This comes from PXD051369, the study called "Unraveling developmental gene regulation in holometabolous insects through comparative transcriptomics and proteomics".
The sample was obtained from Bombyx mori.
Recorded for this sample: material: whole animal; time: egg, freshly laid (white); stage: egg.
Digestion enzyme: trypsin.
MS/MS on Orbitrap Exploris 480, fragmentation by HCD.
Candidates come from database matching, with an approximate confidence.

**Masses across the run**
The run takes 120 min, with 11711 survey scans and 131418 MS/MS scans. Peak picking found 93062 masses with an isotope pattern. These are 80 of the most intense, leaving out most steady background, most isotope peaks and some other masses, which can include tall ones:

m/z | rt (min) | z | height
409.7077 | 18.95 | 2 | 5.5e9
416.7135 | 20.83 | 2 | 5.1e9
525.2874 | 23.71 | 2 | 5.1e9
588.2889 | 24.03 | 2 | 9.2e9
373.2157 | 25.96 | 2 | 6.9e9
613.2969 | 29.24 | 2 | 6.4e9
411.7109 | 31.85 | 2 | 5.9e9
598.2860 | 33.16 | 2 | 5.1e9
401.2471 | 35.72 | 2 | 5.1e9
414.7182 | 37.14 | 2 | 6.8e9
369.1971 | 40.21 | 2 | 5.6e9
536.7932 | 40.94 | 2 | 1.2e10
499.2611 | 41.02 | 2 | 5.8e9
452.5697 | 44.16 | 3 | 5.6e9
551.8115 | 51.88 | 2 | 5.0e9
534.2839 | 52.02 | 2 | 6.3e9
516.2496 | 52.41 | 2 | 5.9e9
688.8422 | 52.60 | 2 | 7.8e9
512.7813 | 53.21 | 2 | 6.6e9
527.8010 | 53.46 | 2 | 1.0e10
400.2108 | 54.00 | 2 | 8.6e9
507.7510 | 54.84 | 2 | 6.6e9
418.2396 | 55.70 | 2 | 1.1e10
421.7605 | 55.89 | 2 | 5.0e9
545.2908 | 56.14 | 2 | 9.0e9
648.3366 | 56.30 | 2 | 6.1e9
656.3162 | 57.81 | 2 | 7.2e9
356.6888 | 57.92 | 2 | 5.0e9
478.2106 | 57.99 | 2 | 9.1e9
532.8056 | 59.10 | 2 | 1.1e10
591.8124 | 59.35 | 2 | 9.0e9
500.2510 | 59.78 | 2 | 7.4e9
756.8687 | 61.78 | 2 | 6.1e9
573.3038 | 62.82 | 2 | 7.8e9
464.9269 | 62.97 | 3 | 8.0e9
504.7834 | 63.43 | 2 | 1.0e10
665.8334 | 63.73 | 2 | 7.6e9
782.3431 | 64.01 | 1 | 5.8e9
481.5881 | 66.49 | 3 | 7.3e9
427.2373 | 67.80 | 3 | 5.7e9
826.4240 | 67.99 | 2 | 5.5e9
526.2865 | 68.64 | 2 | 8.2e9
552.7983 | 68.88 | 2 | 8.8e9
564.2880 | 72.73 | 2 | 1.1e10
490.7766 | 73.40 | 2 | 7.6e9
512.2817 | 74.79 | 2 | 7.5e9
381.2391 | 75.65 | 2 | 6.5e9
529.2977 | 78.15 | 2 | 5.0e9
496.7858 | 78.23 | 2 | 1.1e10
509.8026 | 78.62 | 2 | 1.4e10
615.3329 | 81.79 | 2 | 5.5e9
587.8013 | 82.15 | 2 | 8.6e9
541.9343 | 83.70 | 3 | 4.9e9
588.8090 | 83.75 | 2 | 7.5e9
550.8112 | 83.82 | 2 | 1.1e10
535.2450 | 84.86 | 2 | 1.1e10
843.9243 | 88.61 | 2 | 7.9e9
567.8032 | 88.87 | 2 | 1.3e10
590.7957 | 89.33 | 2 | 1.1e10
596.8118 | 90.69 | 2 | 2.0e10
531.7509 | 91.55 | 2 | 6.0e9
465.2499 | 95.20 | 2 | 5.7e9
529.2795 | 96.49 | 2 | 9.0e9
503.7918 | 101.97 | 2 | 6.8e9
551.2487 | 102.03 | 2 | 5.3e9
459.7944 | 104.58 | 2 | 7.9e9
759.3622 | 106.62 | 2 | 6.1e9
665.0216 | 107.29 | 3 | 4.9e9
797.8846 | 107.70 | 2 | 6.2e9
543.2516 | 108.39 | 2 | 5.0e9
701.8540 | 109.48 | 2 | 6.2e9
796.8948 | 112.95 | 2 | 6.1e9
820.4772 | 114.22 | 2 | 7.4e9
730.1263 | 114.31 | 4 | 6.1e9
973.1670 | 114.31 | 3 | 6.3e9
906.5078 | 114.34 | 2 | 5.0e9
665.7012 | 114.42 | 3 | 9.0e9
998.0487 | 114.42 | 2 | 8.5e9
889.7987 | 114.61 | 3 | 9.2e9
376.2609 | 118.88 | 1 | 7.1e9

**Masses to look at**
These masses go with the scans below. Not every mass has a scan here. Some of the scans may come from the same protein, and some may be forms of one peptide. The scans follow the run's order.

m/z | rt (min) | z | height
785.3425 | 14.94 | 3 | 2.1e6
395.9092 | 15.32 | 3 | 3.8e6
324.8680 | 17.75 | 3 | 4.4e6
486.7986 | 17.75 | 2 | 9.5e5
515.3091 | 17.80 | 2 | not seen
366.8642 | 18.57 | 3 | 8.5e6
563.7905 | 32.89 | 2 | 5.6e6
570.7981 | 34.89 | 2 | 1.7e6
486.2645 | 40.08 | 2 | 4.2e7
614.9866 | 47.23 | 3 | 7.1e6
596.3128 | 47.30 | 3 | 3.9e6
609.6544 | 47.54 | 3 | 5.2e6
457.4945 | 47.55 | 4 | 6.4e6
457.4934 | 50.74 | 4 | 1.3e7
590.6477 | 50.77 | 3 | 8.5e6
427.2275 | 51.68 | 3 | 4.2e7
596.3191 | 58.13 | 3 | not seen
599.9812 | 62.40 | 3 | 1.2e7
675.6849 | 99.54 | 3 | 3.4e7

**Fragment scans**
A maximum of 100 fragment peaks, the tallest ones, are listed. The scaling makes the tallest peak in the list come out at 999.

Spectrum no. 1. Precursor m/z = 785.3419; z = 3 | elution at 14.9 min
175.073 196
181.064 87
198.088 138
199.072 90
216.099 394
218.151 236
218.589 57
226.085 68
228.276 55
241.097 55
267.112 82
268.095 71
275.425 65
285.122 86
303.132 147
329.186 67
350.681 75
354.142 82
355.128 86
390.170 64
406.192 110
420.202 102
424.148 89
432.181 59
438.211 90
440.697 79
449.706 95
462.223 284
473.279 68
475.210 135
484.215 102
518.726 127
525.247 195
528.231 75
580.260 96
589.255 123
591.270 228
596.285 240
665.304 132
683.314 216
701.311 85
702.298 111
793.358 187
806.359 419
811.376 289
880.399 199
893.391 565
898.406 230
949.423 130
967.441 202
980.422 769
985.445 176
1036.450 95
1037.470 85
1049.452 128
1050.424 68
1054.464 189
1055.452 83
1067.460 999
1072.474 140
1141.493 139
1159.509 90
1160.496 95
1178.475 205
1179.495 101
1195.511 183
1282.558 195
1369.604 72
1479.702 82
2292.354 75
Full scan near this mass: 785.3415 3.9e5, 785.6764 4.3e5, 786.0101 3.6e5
Assigned peaks: [(218.151, "y2 +AK"), (462.223, "y4 +DE"), (591.270, "y5 +E"), (806.359, "y7 +SQ"), (893.391, "y8 +S"), (980.422, "y9 +S"), (1067.460, "y10 +S"), (1195.511, "y11 +Q"), (1282.558, "y12 +S"), (1369.604, "y13 +S"), (438.211, "b5"), (525.247, "b6 +S"), (596.285, "b7 +A"), (683.314, "b8 +S"), (811.376, "b9 +Q"), (406.192, "b9 2+"), (898.406, "b10 +S"), (449.706, "b10 2+"), (985.445, "b11 +S"), (1072.474, "b12 +S"), (1159.509, "b13 +S"), (580.260, "b13 2+"), (329.186, "y3-H2O"), (701.311, "y6-H2O"), (702.298, "y6-NH3"), (1049.452, "y10-H2O"), (1050.424, "y10-NH3"), (1178.475, "y11-NH3"), (589.255, "y11-H2O 2+"), (420.202, "b5-H2O"), (665.304, "b8-H2O"), (793.358, "b9-H2O"), (880.399, "b10-H2O"), (440.697, "b10-H2O 2+"), (967.441, "b11-H2O"), (484.215, "b11-H2O 2+"), (1054.464, "b12-H2O"), (1055.452, "b12-NH3"), (528.231, "b12-NH3 2+"), (1141.493, "b13-H2O"), (175.073, "int(SS)"), (198.088, "int(SQ-H2O)"), (216.099, "int(SQ)"), (285.122, "int(SQS-H2O)"), (303.132, "int(SQS)")]
Top candidate: AAASHSASQSSSSQSSSSQEDEAK (0.99)

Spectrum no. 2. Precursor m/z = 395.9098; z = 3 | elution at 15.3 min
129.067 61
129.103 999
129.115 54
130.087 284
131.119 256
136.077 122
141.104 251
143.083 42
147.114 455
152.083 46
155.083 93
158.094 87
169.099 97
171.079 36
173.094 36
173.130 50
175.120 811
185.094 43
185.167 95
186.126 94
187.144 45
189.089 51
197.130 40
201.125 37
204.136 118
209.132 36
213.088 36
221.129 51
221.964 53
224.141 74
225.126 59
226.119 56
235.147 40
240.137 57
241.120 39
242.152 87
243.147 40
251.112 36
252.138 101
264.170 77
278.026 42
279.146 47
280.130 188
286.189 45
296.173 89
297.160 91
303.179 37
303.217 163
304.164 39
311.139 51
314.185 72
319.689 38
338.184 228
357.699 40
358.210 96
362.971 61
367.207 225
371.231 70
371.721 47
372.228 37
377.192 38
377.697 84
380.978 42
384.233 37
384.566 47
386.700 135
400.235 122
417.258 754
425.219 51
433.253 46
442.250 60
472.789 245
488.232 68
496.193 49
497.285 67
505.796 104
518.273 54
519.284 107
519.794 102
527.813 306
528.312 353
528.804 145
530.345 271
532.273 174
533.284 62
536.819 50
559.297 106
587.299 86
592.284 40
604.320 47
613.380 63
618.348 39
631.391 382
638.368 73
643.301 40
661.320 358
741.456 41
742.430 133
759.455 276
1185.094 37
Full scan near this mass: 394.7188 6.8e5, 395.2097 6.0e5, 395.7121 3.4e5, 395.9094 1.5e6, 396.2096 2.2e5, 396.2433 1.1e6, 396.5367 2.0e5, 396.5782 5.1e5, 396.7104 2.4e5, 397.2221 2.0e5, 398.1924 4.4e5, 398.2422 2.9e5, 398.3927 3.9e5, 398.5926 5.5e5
Assigned peaks: [(175.120, "y1 +R"), (303.217, "y2 +K"), (417.258, "y3 +N"), (209.132, "y3 2+"), (530.345, "y4 +L"), (631.391, "y5 +T"), (759.455, "y6 +Q"), (472.789, "y7 2+ +K(cam)"), (536.819, "y8 2+ +Q"), (242.152, "b2 +LQ"), (442.250, "b7 2+"), (158.094, "y1-NH3"), (286.189, "y2-NH3"), (400.235, "y3-NH3"), (613.380, "y5-H2O"), (742.430, "y6-NH3"), (371.231, "y6-H2O 2+"), (371.721, "y6-NH3 2+"), (527.813, "y8-H2O 2+"), (528.312, "y8-NH3 2+"), (224.141, "b2-H2O"), (225.126, "b2-NH3"), (638.368, "b5-H2O"), (319.689, "b5-H2O 2+"), (433.253, "b7-H2O 2+"), (129.115, "imm R")]
Top candidate: LQK(cam)QTLNKR (0.90)

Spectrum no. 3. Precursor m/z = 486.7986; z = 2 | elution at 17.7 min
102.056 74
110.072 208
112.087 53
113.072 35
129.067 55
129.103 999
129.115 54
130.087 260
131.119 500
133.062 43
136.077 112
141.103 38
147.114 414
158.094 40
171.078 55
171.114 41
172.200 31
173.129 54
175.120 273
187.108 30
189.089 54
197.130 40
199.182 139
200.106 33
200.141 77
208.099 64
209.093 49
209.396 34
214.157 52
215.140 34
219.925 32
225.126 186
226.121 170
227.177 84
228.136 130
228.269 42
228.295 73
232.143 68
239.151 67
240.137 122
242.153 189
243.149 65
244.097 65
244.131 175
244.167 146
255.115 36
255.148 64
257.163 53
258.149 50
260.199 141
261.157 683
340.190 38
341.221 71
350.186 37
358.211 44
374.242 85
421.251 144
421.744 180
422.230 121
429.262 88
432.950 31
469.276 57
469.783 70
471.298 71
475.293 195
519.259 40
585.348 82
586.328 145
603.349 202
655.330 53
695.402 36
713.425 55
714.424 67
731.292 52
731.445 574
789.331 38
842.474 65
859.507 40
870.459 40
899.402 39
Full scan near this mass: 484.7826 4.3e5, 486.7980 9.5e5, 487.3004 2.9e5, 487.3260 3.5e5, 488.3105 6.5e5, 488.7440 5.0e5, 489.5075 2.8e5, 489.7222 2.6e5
Assigned peaks: [(147.114, "y1 +K"), (261.157, "y2 +N"), (374.242, "y3 +L"), (475.293, "y4 +T"), (603.349, "y5 +Q"), (731.445, "y6 +K"), (859.507, "y7 +Q"), (242.153, "b2 +LQ"), (129.103, "y1-H2O"), (130.087, "y1-NH3"), (244.131, "y2-NH3"), (586.328, "y5-NH3"), (714.424, "y6-NH3"), (842.474, "y7-NH3"), (421.251, "y7-H2O 2+"), (421.744, "y7-NH3 2+"), (225.126, "b2-NH3"), (214.157, "a2"), (197.130, "int(TL-H2O)"), (200.141, "int(LN-CO)"), (215.140, "int(TL)"), (228.136, "int(LN)"), (257.163, "int(QK)"), (358.211, "int(KQT)"), (471.298, "int(KQTL)")]
Top candidate: LQKQTLNK (0.99)

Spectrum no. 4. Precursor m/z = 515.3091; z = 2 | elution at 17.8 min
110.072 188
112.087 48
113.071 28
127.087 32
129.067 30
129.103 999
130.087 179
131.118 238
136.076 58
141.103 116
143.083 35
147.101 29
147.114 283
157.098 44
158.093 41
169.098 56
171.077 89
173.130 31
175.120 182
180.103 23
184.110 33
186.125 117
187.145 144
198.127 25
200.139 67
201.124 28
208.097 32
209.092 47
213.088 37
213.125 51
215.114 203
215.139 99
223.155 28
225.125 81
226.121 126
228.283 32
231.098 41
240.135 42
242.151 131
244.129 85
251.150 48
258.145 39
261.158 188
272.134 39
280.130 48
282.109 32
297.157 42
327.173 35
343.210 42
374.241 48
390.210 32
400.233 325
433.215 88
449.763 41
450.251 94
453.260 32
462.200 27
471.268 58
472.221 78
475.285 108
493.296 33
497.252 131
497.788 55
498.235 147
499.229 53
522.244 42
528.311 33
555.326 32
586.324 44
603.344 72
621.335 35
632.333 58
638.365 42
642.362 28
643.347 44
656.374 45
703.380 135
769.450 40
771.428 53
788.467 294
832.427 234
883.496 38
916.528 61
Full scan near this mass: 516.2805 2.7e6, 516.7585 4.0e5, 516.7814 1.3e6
Compared with scan 3, this peptide measures about 57.02 Da heavier. The peaks in common include scan 3's b2, y1, y2, y3, y4 and y5. Shifted by that mass: scan 3's y6 to 788.467, y7 to 916.528.
Assigned peaks: [(147.114, "y1 +K"), (261.158, "y2 +N"), (374.241, "y3 +L"), (475.285, "y4 +T"), (603.344, "y5 +Q"), (788.467, "y6 +K(cam)"), (916.528, "y7 +Q"), (242.151, "b2 +LQ"), (555.326, "b4 +K(cam)Q"), (656.374, "b5 +T"), (769.450, "b6 +L"), (883.496, "b7 +N"), (129.103, "y1-H2O"), (130.087, "y1-NH3"), (244.129, "y2-NH3"), (586.324, "y5-NH3"), (771.428, "y6-NH3"), (449.763, "y7-H2O 2+"), (450.251, "y7-NH3 2+"), (225.125, "b2-NH3"), (638.365, "b5-H2O")]
Top candidate: LQK(cam)QTLNK (0.90)

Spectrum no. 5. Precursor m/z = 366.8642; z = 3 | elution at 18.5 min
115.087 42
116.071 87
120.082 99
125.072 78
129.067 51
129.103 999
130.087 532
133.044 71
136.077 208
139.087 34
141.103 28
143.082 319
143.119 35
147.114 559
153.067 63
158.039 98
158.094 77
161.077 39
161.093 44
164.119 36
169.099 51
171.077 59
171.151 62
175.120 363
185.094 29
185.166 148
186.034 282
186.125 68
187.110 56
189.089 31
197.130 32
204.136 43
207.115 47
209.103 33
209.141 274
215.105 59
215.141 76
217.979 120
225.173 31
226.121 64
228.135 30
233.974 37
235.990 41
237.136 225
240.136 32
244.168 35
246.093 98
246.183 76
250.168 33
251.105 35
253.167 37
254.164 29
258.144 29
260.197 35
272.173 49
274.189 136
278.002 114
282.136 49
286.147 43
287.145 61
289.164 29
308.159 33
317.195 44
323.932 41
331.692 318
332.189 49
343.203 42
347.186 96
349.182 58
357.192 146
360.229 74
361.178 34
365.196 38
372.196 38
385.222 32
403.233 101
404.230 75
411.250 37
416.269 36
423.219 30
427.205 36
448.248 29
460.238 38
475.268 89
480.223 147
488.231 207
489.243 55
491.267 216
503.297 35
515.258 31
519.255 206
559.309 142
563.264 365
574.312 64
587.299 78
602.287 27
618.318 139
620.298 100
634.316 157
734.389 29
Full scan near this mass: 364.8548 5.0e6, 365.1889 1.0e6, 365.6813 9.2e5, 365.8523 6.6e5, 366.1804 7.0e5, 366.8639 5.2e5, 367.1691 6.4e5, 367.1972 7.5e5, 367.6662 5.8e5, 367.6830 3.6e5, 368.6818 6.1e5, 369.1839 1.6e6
Assigned peaks: [(147.114, "y1 +K"), (246.183, "y2 +V"), (360.229, "y3 +N"), (491.267, "y4 +M"), (734.389, "y6 +DK"), (237.136, "b2 +HV"), (365.196, "b3 +Q"), (480.223, "b4 +D"), (427.205, "b7 2+ +KMN"), (129.103, "y1-H2O"), (130.087, "y1-NH3"), (343.203, "y3-NH3"), (423.219, "y7-NH3 2+"), (347.186, "b3-H2O"), (361.178, "b6-H2O 2+"), (209.141, "a2")]
Top candidate: HVQDKMNVK (0.99)

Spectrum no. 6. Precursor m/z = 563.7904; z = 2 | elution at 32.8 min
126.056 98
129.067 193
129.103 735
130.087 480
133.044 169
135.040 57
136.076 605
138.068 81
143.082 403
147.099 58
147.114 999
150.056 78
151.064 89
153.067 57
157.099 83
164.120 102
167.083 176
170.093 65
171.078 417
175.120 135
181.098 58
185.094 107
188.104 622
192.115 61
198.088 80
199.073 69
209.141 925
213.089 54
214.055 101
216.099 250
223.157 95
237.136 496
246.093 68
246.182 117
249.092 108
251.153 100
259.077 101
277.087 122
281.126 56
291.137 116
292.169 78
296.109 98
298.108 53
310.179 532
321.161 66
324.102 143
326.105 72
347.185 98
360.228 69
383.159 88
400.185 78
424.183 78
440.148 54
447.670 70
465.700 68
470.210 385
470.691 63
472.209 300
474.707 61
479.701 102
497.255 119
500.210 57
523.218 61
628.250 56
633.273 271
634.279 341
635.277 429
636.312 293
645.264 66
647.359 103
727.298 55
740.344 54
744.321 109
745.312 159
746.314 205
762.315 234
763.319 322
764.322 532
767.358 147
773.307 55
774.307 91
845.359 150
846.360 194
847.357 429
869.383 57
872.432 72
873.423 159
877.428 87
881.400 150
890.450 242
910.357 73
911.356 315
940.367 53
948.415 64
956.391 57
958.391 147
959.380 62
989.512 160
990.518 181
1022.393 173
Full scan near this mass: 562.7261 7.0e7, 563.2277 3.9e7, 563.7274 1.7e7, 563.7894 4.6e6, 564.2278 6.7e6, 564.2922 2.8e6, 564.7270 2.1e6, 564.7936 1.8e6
Against scan 5, the neutral mass is about 28.00 Da heavier. Shared peaks include scan 5's b2, y1, y2 and y3.
Assigned peaks: [(147.114, "y1 +K"), (246.182, "y2 +V"), (360.228, "y3 +N"), (647.359, "y5 +K(fo)M"), (890.450, "y7 +QD"), (989.512, "y8 +V"), (237.136, "b2 +HV"), (636.312, "b5 +QDK(fo)"), (767.358, "b6 +M"), (881.400, "b7 +N"), (129.103, "y1-H2O"), (130.087, "y1-NH3"), (872.432, "y7-H2O"), (873.423, "y7-NH3"), (347.185, "b3-H2O"), (209.141, "a2"), (400.185, "int(QDK(fo))"), (990.518, "y8 13C")]
Top candidate: HVQDK(fo)MNVK (0.90)

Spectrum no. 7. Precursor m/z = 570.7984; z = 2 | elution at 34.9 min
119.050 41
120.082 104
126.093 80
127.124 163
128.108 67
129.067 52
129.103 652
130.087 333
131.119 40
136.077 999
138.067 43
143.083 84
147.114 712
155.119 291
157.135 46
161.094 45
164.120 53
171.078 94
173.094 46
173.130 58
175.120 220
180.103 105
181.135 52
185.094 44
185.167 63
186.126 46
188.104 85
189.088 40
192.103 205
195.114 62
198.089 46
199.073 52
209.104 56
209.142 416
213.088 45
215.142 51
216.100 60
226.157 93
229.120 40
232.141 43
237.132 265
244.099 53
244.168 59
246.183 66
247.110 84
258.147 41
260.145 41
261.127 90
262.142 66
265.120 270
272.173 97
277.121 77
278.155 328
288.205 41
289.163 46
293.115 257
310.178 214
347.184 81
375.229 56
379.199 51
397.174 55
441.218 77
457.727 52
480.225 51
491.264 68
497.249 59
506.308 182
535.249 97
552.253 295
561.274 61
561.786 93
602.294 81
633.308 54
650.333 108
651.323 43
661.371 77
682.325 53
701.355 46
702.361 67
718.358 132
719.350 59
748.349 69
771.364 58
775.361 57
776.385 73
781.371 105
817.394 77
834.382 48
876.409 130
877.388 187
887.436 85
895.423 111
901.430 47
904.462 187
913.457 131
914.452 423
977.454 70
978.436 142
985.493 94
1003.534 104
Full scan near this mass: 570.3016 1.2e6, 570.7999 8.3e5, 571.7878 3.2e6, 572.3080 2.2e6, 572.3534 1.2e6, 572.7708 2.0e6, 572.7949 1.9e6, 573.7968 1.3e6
Against scan 5, the neutral mass is about 42.01 Da heavier. Shared peaks include scan 5's b2, b4, y1, y2 and y4. Moved by the same mass: scan 5's y6 to 776.385.
Assigned peaks: [(147.114, "y1 +K"), (246.183, "y2 +V"), (491.264, "y4 +MN"), (661.371, "y5 +K(ac)"), (776.385, "y6 +D"), (904.462, "y7 +Q"), (1003.534, "y8 +V"), (237.132, "b2 +HV"), (480.225, "b4 +QD"), (650.333, "b5 +K(ac)"), (781.371, "b6 +M"), (895.423, "b7 +N"), (129.103, "y1-H2O"), (130.087, "y1-NH3"), (887.436, "y7-NH3"), (347.184, "b3-H2O"), (633.308, "b5-NH3"), (877.388, "b7-H2O"), (977.454, "b8-NH3"), (209.142, "a2"), (561.786, "precursor-H2O 2+"), (126.093, "imm K(ac)-NH3")]
Top candidate: HVQDK(ac)MNVK (0.90)

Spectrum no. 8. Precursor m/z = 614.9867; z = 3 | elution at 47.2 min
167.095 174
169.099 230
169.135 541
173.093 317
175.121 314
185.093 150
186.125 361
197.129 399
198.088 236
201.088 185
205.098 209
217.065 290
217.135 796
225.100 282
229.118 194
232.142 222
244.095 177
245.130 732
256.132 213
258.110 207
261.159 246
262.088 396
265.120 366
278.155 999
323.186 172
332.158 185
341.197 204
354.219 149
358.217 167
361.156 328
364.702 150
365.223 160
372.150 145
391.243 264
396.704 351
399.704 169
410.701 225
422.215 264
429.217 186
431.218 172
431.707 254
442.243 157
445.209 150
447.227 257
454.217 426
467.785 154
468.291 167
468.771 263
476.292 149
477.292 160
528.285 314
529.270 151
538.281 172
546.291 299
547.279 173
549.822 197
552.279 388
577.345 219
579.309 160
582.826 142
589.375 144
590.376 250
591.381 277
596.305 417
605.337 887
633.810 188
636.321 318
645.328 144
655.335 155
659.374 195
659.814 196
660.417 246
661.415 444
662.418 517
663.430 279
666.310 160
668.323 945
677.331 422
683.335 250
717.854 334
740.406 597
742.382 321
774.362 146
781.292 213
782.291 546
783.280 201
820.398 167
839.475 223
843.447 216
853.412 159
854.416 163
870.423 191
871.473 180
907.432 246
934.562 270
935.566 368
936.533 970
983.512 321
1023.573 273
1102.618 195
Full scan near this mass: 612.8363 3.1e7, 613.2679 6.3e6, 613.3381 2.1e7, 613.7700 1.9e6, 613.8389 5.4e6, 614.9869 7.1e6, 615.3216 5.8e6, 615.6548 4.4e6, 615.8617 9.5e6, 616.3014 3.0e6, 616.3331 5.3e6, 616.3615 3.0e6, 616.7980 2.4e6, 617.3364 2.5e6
Assigned peaks: [(278.155, "y2 +MK"), (391.243, "y3 +I"), (577.345, "y5 +SV"), (740.406, "y6 +Y"), (839.475, "y7 +V"), (936.533, "y8 +P"), (468.771, "y8 2+"), (1023.573, "y9 +S"), (262.088, "b2 +M(ox)N"), (361.156, "b3 +V"), (683.335, "b5 +K(cam)H"), (820.398, "b6 +H"), (410.701, "b6 2+"), (907.432, "b7 +S"), (454.217, "b7 2+"), (552.279, "b9 2+ +PV"), (633.810, "b10 2+ +Y"), (677.331, "b11 2+ +S"), (198.088, "b2-CH4SO"), (666.310, "b5-NH3"), (445.209, "b7-H2O 2+"), (668.323, "b11-H2O 2+"), (717.854, "b12-H2O 2+"), (447.227, "int(SPVY)"), (547.279, "int(K(cam)HHS)")]
Top candidate: M(ox)NVK(cam)HHSPVYSVIMK (0.45); else M(ox)NVKH(cam)HSPVYSVIMK (0.30); else something else (0.25)
Too few site-determining ions to place the modification firmly.

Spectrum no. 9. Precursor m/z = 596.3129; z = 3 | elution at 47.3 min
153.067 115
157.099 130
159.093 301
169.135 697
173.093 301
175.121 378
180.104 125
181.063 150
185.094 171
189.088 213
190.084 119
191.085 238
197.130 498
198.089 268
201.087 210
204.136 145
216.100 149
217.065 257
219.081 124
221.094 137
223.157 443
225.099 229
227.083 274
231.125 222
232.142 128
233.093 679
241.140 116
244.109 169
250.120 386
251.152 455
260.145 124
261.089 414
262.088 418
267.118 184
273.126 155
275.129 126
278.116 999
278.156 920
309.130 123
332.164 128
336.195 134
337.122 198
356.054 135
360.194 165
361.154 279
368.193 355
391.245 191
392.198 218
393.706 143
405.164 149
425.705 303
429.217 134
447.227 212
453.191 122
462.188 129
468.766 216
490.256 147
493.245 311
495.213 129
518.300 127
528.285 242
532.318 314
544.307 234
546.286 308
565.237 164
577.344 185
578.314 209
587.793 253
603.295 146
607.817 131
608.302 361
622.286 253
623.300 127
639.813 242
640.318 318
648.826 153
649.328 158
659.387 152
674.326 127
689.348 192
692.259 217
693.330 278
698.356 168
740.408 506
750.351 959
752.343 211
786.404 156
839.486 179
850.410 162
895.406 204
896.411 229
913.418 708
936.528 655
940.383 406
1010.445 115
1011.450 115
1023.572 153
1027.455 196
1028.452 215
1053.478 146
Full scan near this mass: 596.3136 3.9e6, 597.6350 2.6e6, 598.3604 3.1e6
Assigned peaks: [(278.156, "y2 +MK"), (391.245, "y3 +I"), (577.344, "y5 +SV"), (740.408, "y6 +Y"), (839.486, "y7 +V"), (936.528, "y8 +P"), (468.766, "y8 2+"), (1023.572, "y9 +S"), (649.328, "y11 2+ +HH"), (262.088, "b2 +M(ox)N"), (361.154, "b3 +V"), (850.410, "b7"), (425.705, "b7 2+"), (648.826, "b11 2+"), (698.356, "b12 2+ +V"), (260.145, "y2-H2O"), (198.089, "b2-CH4SO"), (608.302, "b5-H2O"), (786.404, "b7-CH4SO"), (639.813, "b11-H2O 2+"), (689.348, "b12-H2O 2+"), (360.194, "int(PVY)"), (447.227, "int(SPVY)"), (490.256, "int(KHHS)"), (659.387, "int(PVYSVI)"), (640.318, "b11-H2O 2+ 13C")]
Top candidate: M(ox)NVKHHSPVYSVIMK isolated at M+1 (0.99)

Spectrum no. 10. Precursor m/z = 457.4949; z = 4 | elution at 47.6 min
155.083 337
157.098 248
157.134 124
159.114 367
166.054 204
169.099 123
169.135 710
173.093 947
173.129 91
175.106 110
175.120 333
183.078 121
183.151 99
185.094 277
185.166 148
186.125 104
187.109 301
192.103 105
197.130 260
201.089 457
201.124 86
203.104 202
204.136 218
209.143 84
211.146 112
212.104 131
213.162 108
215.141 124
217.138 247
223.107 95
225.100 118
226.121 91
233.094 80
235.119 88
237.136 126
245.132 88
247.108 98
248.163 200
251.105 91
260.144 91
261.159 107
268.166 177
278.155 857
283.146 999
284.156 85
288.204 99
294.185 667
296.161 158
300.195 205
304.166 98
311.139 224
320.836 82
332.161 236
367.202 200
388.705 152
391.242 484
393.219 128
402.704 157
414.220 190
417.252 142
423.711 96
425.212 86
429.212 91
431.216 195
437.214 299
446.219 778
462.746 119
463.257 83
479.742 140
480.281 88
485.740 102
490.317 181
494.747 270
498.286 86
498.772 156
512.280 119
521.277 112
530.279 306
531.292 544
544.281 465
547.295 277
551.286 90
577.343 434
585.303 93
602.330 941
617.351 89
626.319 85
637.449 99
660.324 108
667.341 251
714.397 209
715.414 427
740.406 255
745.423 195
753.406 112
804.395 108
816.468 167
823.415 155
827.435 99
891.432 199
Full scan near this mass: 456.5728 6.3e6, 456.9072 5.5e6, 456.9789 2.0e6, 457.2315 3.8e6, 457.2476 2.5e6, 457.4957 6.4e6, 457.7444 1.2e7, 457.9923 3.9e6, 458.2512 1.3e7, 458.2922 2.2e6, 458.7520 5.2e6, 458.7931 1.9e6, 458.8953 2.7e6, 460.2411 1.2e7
Assigned peaks: [(278.155, "y2 +MK"), (391.242, "y3 +I"), (577.343, "y5 +SV"), (740.406, "y6 +Y"), (512.280, "y9 2+ +SPV"), (530.279, "b4"), (667.341, "b5 +H"), (804.395, "b6 +H"), (402.704, "b6 2+"), (891.432, "b7 +S"), (446.219, "b7 2+"), (494.747, "b8 2+ +P"), (544.281, "b9 2+ +V"), (260.144, "y2-H2O"), (437.214, "b7-H2O 2+"), (485.740, "b8-H2O 2+"), (660.324, "b11-H2O 2+"), (300.195, "int(SVI)"), (463.257, "int(YSVI)")]
Top candidate: (cam)-MNVKHHSPVYSVIMK (0.30); else MNVK(cam)HHSPVYSVIMK (0.20); else MNVKH(cam)HSPVYSVIMK (0.10); else M(cam)NVKHHSPVYSVIMK (0.05); else something else (0.35)
Too few site-determining ions to place the modification firmly.

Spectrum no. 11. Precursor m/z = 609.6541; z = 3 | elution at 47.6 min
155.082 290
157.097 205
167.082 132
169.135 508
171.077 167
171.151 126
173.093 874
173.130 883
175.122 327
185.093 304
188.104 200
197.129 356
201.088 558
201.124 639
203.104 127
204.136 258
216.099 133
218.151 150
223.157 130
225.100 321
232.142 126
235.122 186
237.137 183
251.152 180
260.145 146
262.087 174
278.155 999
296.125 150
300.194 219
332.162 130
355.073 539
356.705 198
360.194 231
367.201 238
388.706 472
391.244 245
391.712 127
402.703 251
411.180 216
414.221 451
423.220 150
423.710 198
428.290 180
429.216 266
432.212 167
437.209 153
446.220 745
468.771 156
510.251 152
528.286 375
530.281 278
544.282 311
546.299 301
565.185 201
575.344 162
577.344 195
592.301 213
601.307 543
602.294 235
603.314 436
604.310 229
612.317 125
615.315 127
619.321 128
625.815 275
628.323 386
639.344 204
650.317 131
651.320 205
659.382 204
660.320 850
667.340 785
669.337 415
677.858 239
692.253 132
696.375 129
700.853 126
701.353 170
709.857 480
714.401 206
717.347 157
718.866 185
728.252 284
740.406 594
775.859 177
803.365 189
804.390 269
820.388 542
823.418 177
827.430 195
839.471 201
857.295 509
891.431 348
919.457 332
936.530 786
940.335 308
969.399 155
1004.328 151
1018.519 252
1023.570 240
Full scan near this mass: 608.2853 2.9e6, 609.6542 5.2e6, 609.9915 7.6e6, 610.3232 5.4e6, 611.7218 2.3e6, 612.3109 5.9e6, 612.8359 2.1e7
Assigned peaks: [(278.155, "y2 +MK"), (391.244, "y3 +I"), (577.344, "y5 +SV"), (740.406, "y6 +Y"), (839.471, "y7 +V"), (936.530, "y8 +P"), (468.771, "y8 2+"), (1023.570, "y9 +S"), (677.858, "y11 2+ +H(cam)H"), (237.137, "b4 2+"), (667.340, "b5 +H(cam)"), (804.390, "b6 +H"), (402.703, "b6 2+"), (891.431, "b7 +S"), (446.220, "b7 2+"), (544.282, "b9 2+ +PV"), (625.815, "b10 2+ +Y"), (669.337, "b11 2+ +S"), (718.866, "b12 2+ +V"), (260.145, "y2-H2O"), (650.317, "b5-NH3"), (437.209, "b7-H2O 2+"), (660.320, "b11-H2O 2+"), (709.857, "b12-H2O 2+"), (639.344, "a5"), (300.194, "int(SVI)"), (360.194, "int(PVY)"), (546.299, "int(PVYSV)"), (659.382, "int(PVYSVI)")]
Top candidate: MNVKH(cam)HSPVYSVIMK (0.30); else MNVKHH(cam)SPVYSVIMK (0.15); else MNVK(cam)HHSPVYSVIMK (0.10); else (cam)-MNVKHHSPVYSVIMK (0.10); else something else (0.35)
Too few site-determining ions to place the modification firmly.

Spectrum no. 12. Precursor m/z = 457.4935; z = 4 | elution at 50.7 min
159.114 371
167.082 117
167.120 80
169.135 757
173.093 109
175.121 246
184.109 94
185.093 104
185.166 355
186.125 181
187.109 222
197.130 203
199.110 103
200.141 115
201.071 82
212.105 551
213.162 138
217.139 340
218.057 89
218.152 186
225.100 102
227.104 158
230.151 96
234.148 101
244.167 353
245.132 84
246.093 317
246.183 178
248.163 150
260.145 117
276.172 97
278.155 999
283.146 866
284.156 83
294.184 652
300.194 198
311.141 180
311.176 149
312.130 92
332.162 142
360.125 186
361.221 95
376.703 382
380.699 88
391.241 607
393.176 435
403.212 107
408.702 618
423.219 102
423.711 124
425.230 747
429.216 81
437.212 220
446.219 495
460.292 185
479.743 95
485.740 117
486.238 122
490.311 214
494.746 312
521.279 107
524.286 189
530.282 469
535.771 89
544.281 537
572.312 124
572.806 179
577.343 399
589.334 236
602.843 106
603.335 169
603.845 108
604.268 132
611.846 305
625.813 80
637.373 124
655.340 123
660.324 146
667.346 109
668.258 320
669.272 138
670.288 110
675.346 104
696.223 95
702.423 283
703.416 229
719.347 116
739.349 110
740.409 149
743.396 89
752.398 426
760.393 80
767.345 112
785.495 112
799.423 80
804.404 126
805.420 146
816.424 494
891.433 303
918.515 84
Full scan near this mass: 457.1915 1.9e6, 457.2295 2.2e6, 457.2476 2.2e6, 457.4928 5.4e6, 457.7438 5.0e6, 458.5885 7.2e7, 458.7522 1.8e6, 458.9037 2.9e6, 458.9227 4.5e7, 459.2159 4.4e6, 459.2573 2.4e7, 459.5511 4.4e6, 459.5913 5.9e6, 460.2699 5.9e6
Assigned peaks: [(278.155, "y2 +MK"), (391.241, "y3 +I"), (490.311, "y4 +V"), (577.343, "y5 +S"), (740.409, "y6 +Y"), (246.093, "b2 +MN"), (530.282, "b4 +VK(cam)"), (667.346, "b5 +H"), (804.404, "b6 +H"), (891.433, "b7 +S"), (446.219, "b7 2+"), (494.746, "b8 2+ +P"), (544.281, "b9 2+ +V"), (625.813, "b10 2+ +Y"), (260.145, "y2-H2O"), (918.515, "y8-H2O"), (437.212, "b7-H2O 2+"), (485.740, "b8-H2O 2+"), (486.238, "b8-NH3 2+"), (535.771, "b9-NH3 2+"), (660.324, "b11-H2O 2+"), (300.194, "int(SVI)")]
Top candidate: MNVK(cam)HHSPVYSVIMK (0.35); else MNVKH(cam)HSPVYSVIMK (0.20); else MNVKHH(cam)SPVYSVIMK (0.15); else something else (0.30)
Too few site-determining ions to place the modification firmly.

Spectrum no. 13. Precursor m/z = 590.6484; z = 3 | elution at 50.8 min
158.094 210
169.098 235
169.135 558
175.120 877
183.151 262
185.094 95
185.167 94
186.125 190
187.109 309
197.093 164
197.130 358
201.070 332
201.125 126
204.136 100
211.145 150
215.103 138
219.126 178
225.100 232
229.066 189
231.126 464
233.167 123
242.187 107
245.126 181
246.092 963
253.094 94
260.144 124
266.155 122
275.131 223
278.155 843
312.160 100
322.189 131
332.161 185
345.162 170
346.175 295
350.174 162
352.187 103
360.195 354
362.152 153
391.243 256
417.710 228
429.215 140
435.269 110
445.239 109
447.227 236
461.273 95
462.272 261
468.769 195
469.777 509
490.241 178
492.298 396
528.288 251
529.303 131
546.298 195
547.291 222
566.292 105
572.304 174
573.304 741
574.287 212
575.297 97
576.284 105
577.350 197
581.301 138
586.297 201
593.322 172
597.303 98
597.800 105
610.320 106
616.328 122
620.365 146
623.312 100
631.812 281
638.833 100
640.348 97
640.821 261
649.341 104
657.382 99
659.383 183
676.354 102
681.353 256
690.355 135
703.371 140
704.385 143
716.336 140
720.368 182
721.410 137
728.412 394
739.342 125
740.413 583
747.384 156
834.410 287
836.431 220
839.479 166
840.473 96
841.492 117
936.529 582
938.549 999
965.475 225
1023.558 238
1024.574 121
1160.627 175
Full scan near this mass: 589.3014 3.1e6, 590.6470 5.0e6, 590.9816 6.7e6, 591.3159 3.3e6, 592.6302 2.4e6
Assigned peaks: [(278.155, "y2 +MK"), (391.243, "y3 +I"), (577.350, "y5 +SV"), (740.413, "y6 +Y"), (839.479, "y7 +V"), (936.529, "y8 +P"), (468.769, "y8 2+"), (1023.558, "y9 +S"), (1160.627, "y10 +H"), (649.341, "y11 2+ +H"), (246.092, "b2 +MN"), (345.162, "b3 +V"), (610.320, "b5 +KH"), (747.384, "b6 +H"), (834.410, "b7 +S"), (417.710, "b7 2+"), (597.303, "b10 2+ +PVY"), (640.821, "b11 2+ +S"), (690.355, "b12 2+ +V"), (260.144, "y2-H2O"), (572.304, "y10-NH3 2+"), (640.348, "y11-H2O 2+"), (704.385, "y12-H2O 2+"), (229.066, "b2-NH3"), (631.812, "b11-H2O 2+"), (681.353, "b12-H2O 2+"), (332.161, "int(VYS-H2O)"), (350.174, "int(VYS)"), (360.195, "int(PVY)"), (447.227, "int(SPVY)"), (546.298, "int(PVYSV)"), (659.383, "int(PVYSVI)"), (597.800, "b10 2+ 13C")]
Top candidate: MNVKHHSPVYSVIMK (0.99)

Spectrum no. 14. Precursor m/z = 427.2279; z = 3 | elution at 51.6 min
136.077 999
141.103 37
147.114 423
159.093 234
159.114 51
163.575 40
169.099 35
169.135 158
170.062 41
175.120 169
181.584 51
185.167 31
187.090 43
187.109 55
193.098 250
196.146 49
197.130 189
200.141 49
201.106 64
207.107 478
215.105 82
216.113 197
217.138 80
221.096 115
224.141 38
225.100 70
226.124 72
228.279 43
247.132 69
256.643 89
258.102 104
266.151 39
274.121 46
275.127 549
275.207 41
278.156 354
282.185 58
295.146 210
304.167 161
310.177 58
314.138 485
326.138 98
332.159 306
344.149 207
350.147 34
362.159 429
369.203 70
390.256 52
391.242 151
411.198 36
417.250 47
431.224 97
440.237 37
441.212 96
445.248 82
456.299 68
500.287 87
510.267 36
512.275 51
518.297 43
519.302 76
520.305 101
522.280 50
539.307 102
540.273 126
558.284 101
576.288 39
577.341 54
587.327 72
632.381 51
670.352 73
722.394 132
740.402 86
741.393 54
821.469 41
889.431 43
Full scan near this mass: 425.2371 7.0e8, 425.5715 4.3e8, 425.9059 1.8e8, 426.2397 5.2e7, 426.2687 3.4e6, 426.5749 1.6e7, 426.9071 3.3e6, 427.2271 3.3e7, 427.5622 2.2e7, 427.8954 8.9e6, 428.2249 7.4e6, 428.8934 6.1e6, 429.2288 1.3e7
Assigned peaks: nothing assigned
Top candidate: unassigned

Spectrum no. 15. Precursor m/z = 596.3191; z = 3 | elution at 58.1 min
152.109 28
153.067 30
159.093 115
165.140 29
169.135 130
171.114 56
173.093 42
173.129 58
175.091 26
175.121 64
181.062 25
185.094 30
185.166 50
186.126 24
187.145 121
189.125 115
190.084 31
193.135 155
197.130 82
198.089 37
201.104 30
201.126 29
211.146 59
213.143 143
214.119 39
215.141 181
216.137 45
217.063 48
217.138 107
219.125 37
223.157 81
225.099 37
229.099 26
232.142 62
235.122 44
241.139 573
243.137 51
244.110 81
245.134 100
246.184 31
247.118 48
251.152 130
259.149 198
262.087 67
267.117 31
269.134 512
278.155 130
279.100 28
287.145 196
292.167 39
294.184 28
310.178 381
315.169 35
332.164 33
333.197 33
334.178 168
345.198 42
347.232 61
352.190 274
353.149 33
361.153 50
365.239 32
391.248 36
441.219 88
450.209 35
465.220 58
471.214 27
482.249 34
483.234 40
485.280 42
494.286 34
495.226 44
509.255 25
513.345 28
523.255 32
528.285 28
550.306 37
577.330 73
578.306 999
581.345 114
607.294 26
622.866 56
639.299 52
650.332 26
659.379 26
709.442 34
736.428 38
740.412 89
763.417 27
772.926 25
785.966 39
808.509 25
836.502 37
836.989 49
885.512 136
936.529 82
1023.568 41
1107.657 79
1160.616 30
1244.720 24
Assigned peaks: [(278.155, "y2 +MK"), (577.330, "y5 +SVI"), (740.412, "y6 +Y"), (936.529, "y8 +PV"), (1023.568, "y9 +S"), (1160.616, "y10 +H"), (262.087, "b2 +M(ox)N"), (361.153, "b3 +V"), (245.134, "b4 2+ +K"), (198.089, "b2-CH4SO"), (465.220, "b8-H2O 2+")]
Top candidate: M(ox)NVKHHSPVYSVIMK isolated at M+1 (0.55); else something else (0.45)

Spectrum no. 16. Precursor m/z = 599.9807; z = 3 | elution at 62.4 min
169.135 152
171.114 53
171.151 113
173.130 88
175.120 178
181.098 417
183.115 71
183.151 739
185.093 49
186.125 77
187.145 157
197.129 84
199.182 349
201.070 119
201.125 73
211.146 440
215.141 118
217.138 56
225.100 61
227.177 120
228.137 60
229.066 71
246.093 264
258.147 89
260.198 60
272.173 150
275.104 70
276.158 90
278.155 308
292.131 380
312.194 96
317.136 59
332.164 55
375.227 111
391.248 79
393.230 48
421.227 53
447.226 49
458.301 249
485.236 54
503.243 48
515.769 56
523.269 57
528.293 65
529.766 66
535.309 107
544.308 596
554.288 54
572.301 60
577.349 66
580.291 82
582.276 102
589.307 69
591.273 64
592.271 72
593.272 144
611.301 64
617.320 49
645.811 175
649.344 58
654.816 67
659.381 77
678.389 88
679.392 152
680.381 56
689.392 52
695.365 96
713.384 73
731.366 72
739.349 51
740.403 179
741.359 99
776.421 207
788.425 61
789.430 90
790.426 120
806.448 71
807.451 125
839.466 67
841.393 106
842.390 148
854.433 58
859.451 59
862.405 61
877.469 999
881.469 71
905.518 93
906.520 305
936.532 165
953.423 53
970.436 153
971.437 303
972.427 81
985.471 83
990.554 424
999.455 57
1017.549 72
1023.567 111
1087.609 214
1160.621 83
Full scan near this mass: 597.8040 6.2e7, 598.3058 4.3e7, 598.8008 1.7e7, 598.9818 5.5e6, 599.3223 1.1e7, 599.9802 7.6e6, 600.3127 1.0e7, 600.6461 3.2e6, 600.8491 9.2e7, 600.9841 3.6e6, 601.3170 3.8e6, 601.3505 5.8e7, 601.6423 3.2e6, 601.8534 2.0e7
Assigned peaks: [(278.155, "y2 +MK"), (740.403, "y6"), (936.532, "y8 +PV"), (1023.567, "y9 +S"), (1160.621, "y10 +H"), (649.344, "y11 2+ +H"), (246.093, "b2 +MN"), (862.405, "b7"), (529.766, "b9 2+ +PV"), (611.301, "b10 2+ +Y"), (654.816, "b11 2+ +S"), (572.301, "y10-NH3 2+"), (229.066, "b2-NH3"), (645.811, "b11-H2O 2+")]
Top candidate: MNVK(fo)HHSPVYSVIMK (0.35); else something else (0.65)

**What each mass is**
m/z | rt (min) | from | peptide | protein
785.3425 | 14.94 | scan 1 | AAASHSASQSSSSQSSSSQEDEAK | Egg-specific protein (Q17219)
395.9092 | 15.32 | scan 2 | LQK(cam)QTLNKR | Egg-specific protein (Q17219)
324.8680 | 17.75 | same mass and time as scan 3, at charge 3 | LQKQTLNK | Egg-specific protein (Q17219)
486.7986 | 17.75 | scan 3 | LQKQTLNK | Egg-specific protein (Q17219)
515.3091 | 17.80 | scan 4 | LQK(cam)QTLNK | Egg-specific protein (Q17219)
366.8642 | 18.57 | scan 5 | HVQDKMNVK | Egg-specific protein (Q17219)
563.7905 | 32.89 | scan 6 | HVQDK(fo)MNVK | Egg-specific protein (Q17219)
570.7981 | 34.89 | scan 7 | HVQDK(ac)MNVK | Egg-specific protein (Q17219)
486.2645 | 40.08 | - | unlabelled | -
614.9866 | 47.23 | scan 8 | M(ox)NVK(cam)HHSPVYSVIMK (only a guess) | Egg-specific protein (Q17219), if the peptide is right
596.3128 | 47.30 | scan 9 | M(ox)NVKHHSPVYSVIMK isolated at M+1 | Egg-specific protein (Q17219)
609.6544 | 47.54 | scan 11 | MNVKH(cam)HSPVYSVIMK (only a guess) | Egg-specific protein (Q17219), if the peptide is right
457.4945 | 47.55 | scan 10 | (cam)-MNVKHHSPVYSVIMK (only a guess) | Egg-specific protein (Q17219), if the peptide is right
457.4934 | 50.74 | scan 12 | MNVK(cam)HHSPVYSVIMK (only a guess) | Egg-specific protein (Q17219), if the peptide is right
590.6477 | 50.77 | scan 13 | MNVKHHSPVYSVIMK | Egg-specific protein (Q17219)
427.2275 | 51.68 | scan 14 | unlabelled | -
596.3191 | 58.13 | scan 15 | M(ox)NVKHHSPVYSVIMK isolated at M+1 (uncertain) | Egg-specific protein (Q17219), if the peptide is right
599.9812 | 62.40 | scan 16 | MNVK(fo)HHSPVYSVIMK (only a guess) | Egg-specific protein (Q17219), if the peptide is right
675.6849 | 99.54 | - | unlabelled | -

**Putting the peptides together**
- Scans 1, 2, 3, 4, 5, 6, 7, 9 and 13: 5 peptides of Egg-specific protein (693022, Q17219). These scans cover residues 50-58 and 73-116 of its 559 residues. Scans 8, 10, 11, 12, 15 and 16 may belong here too.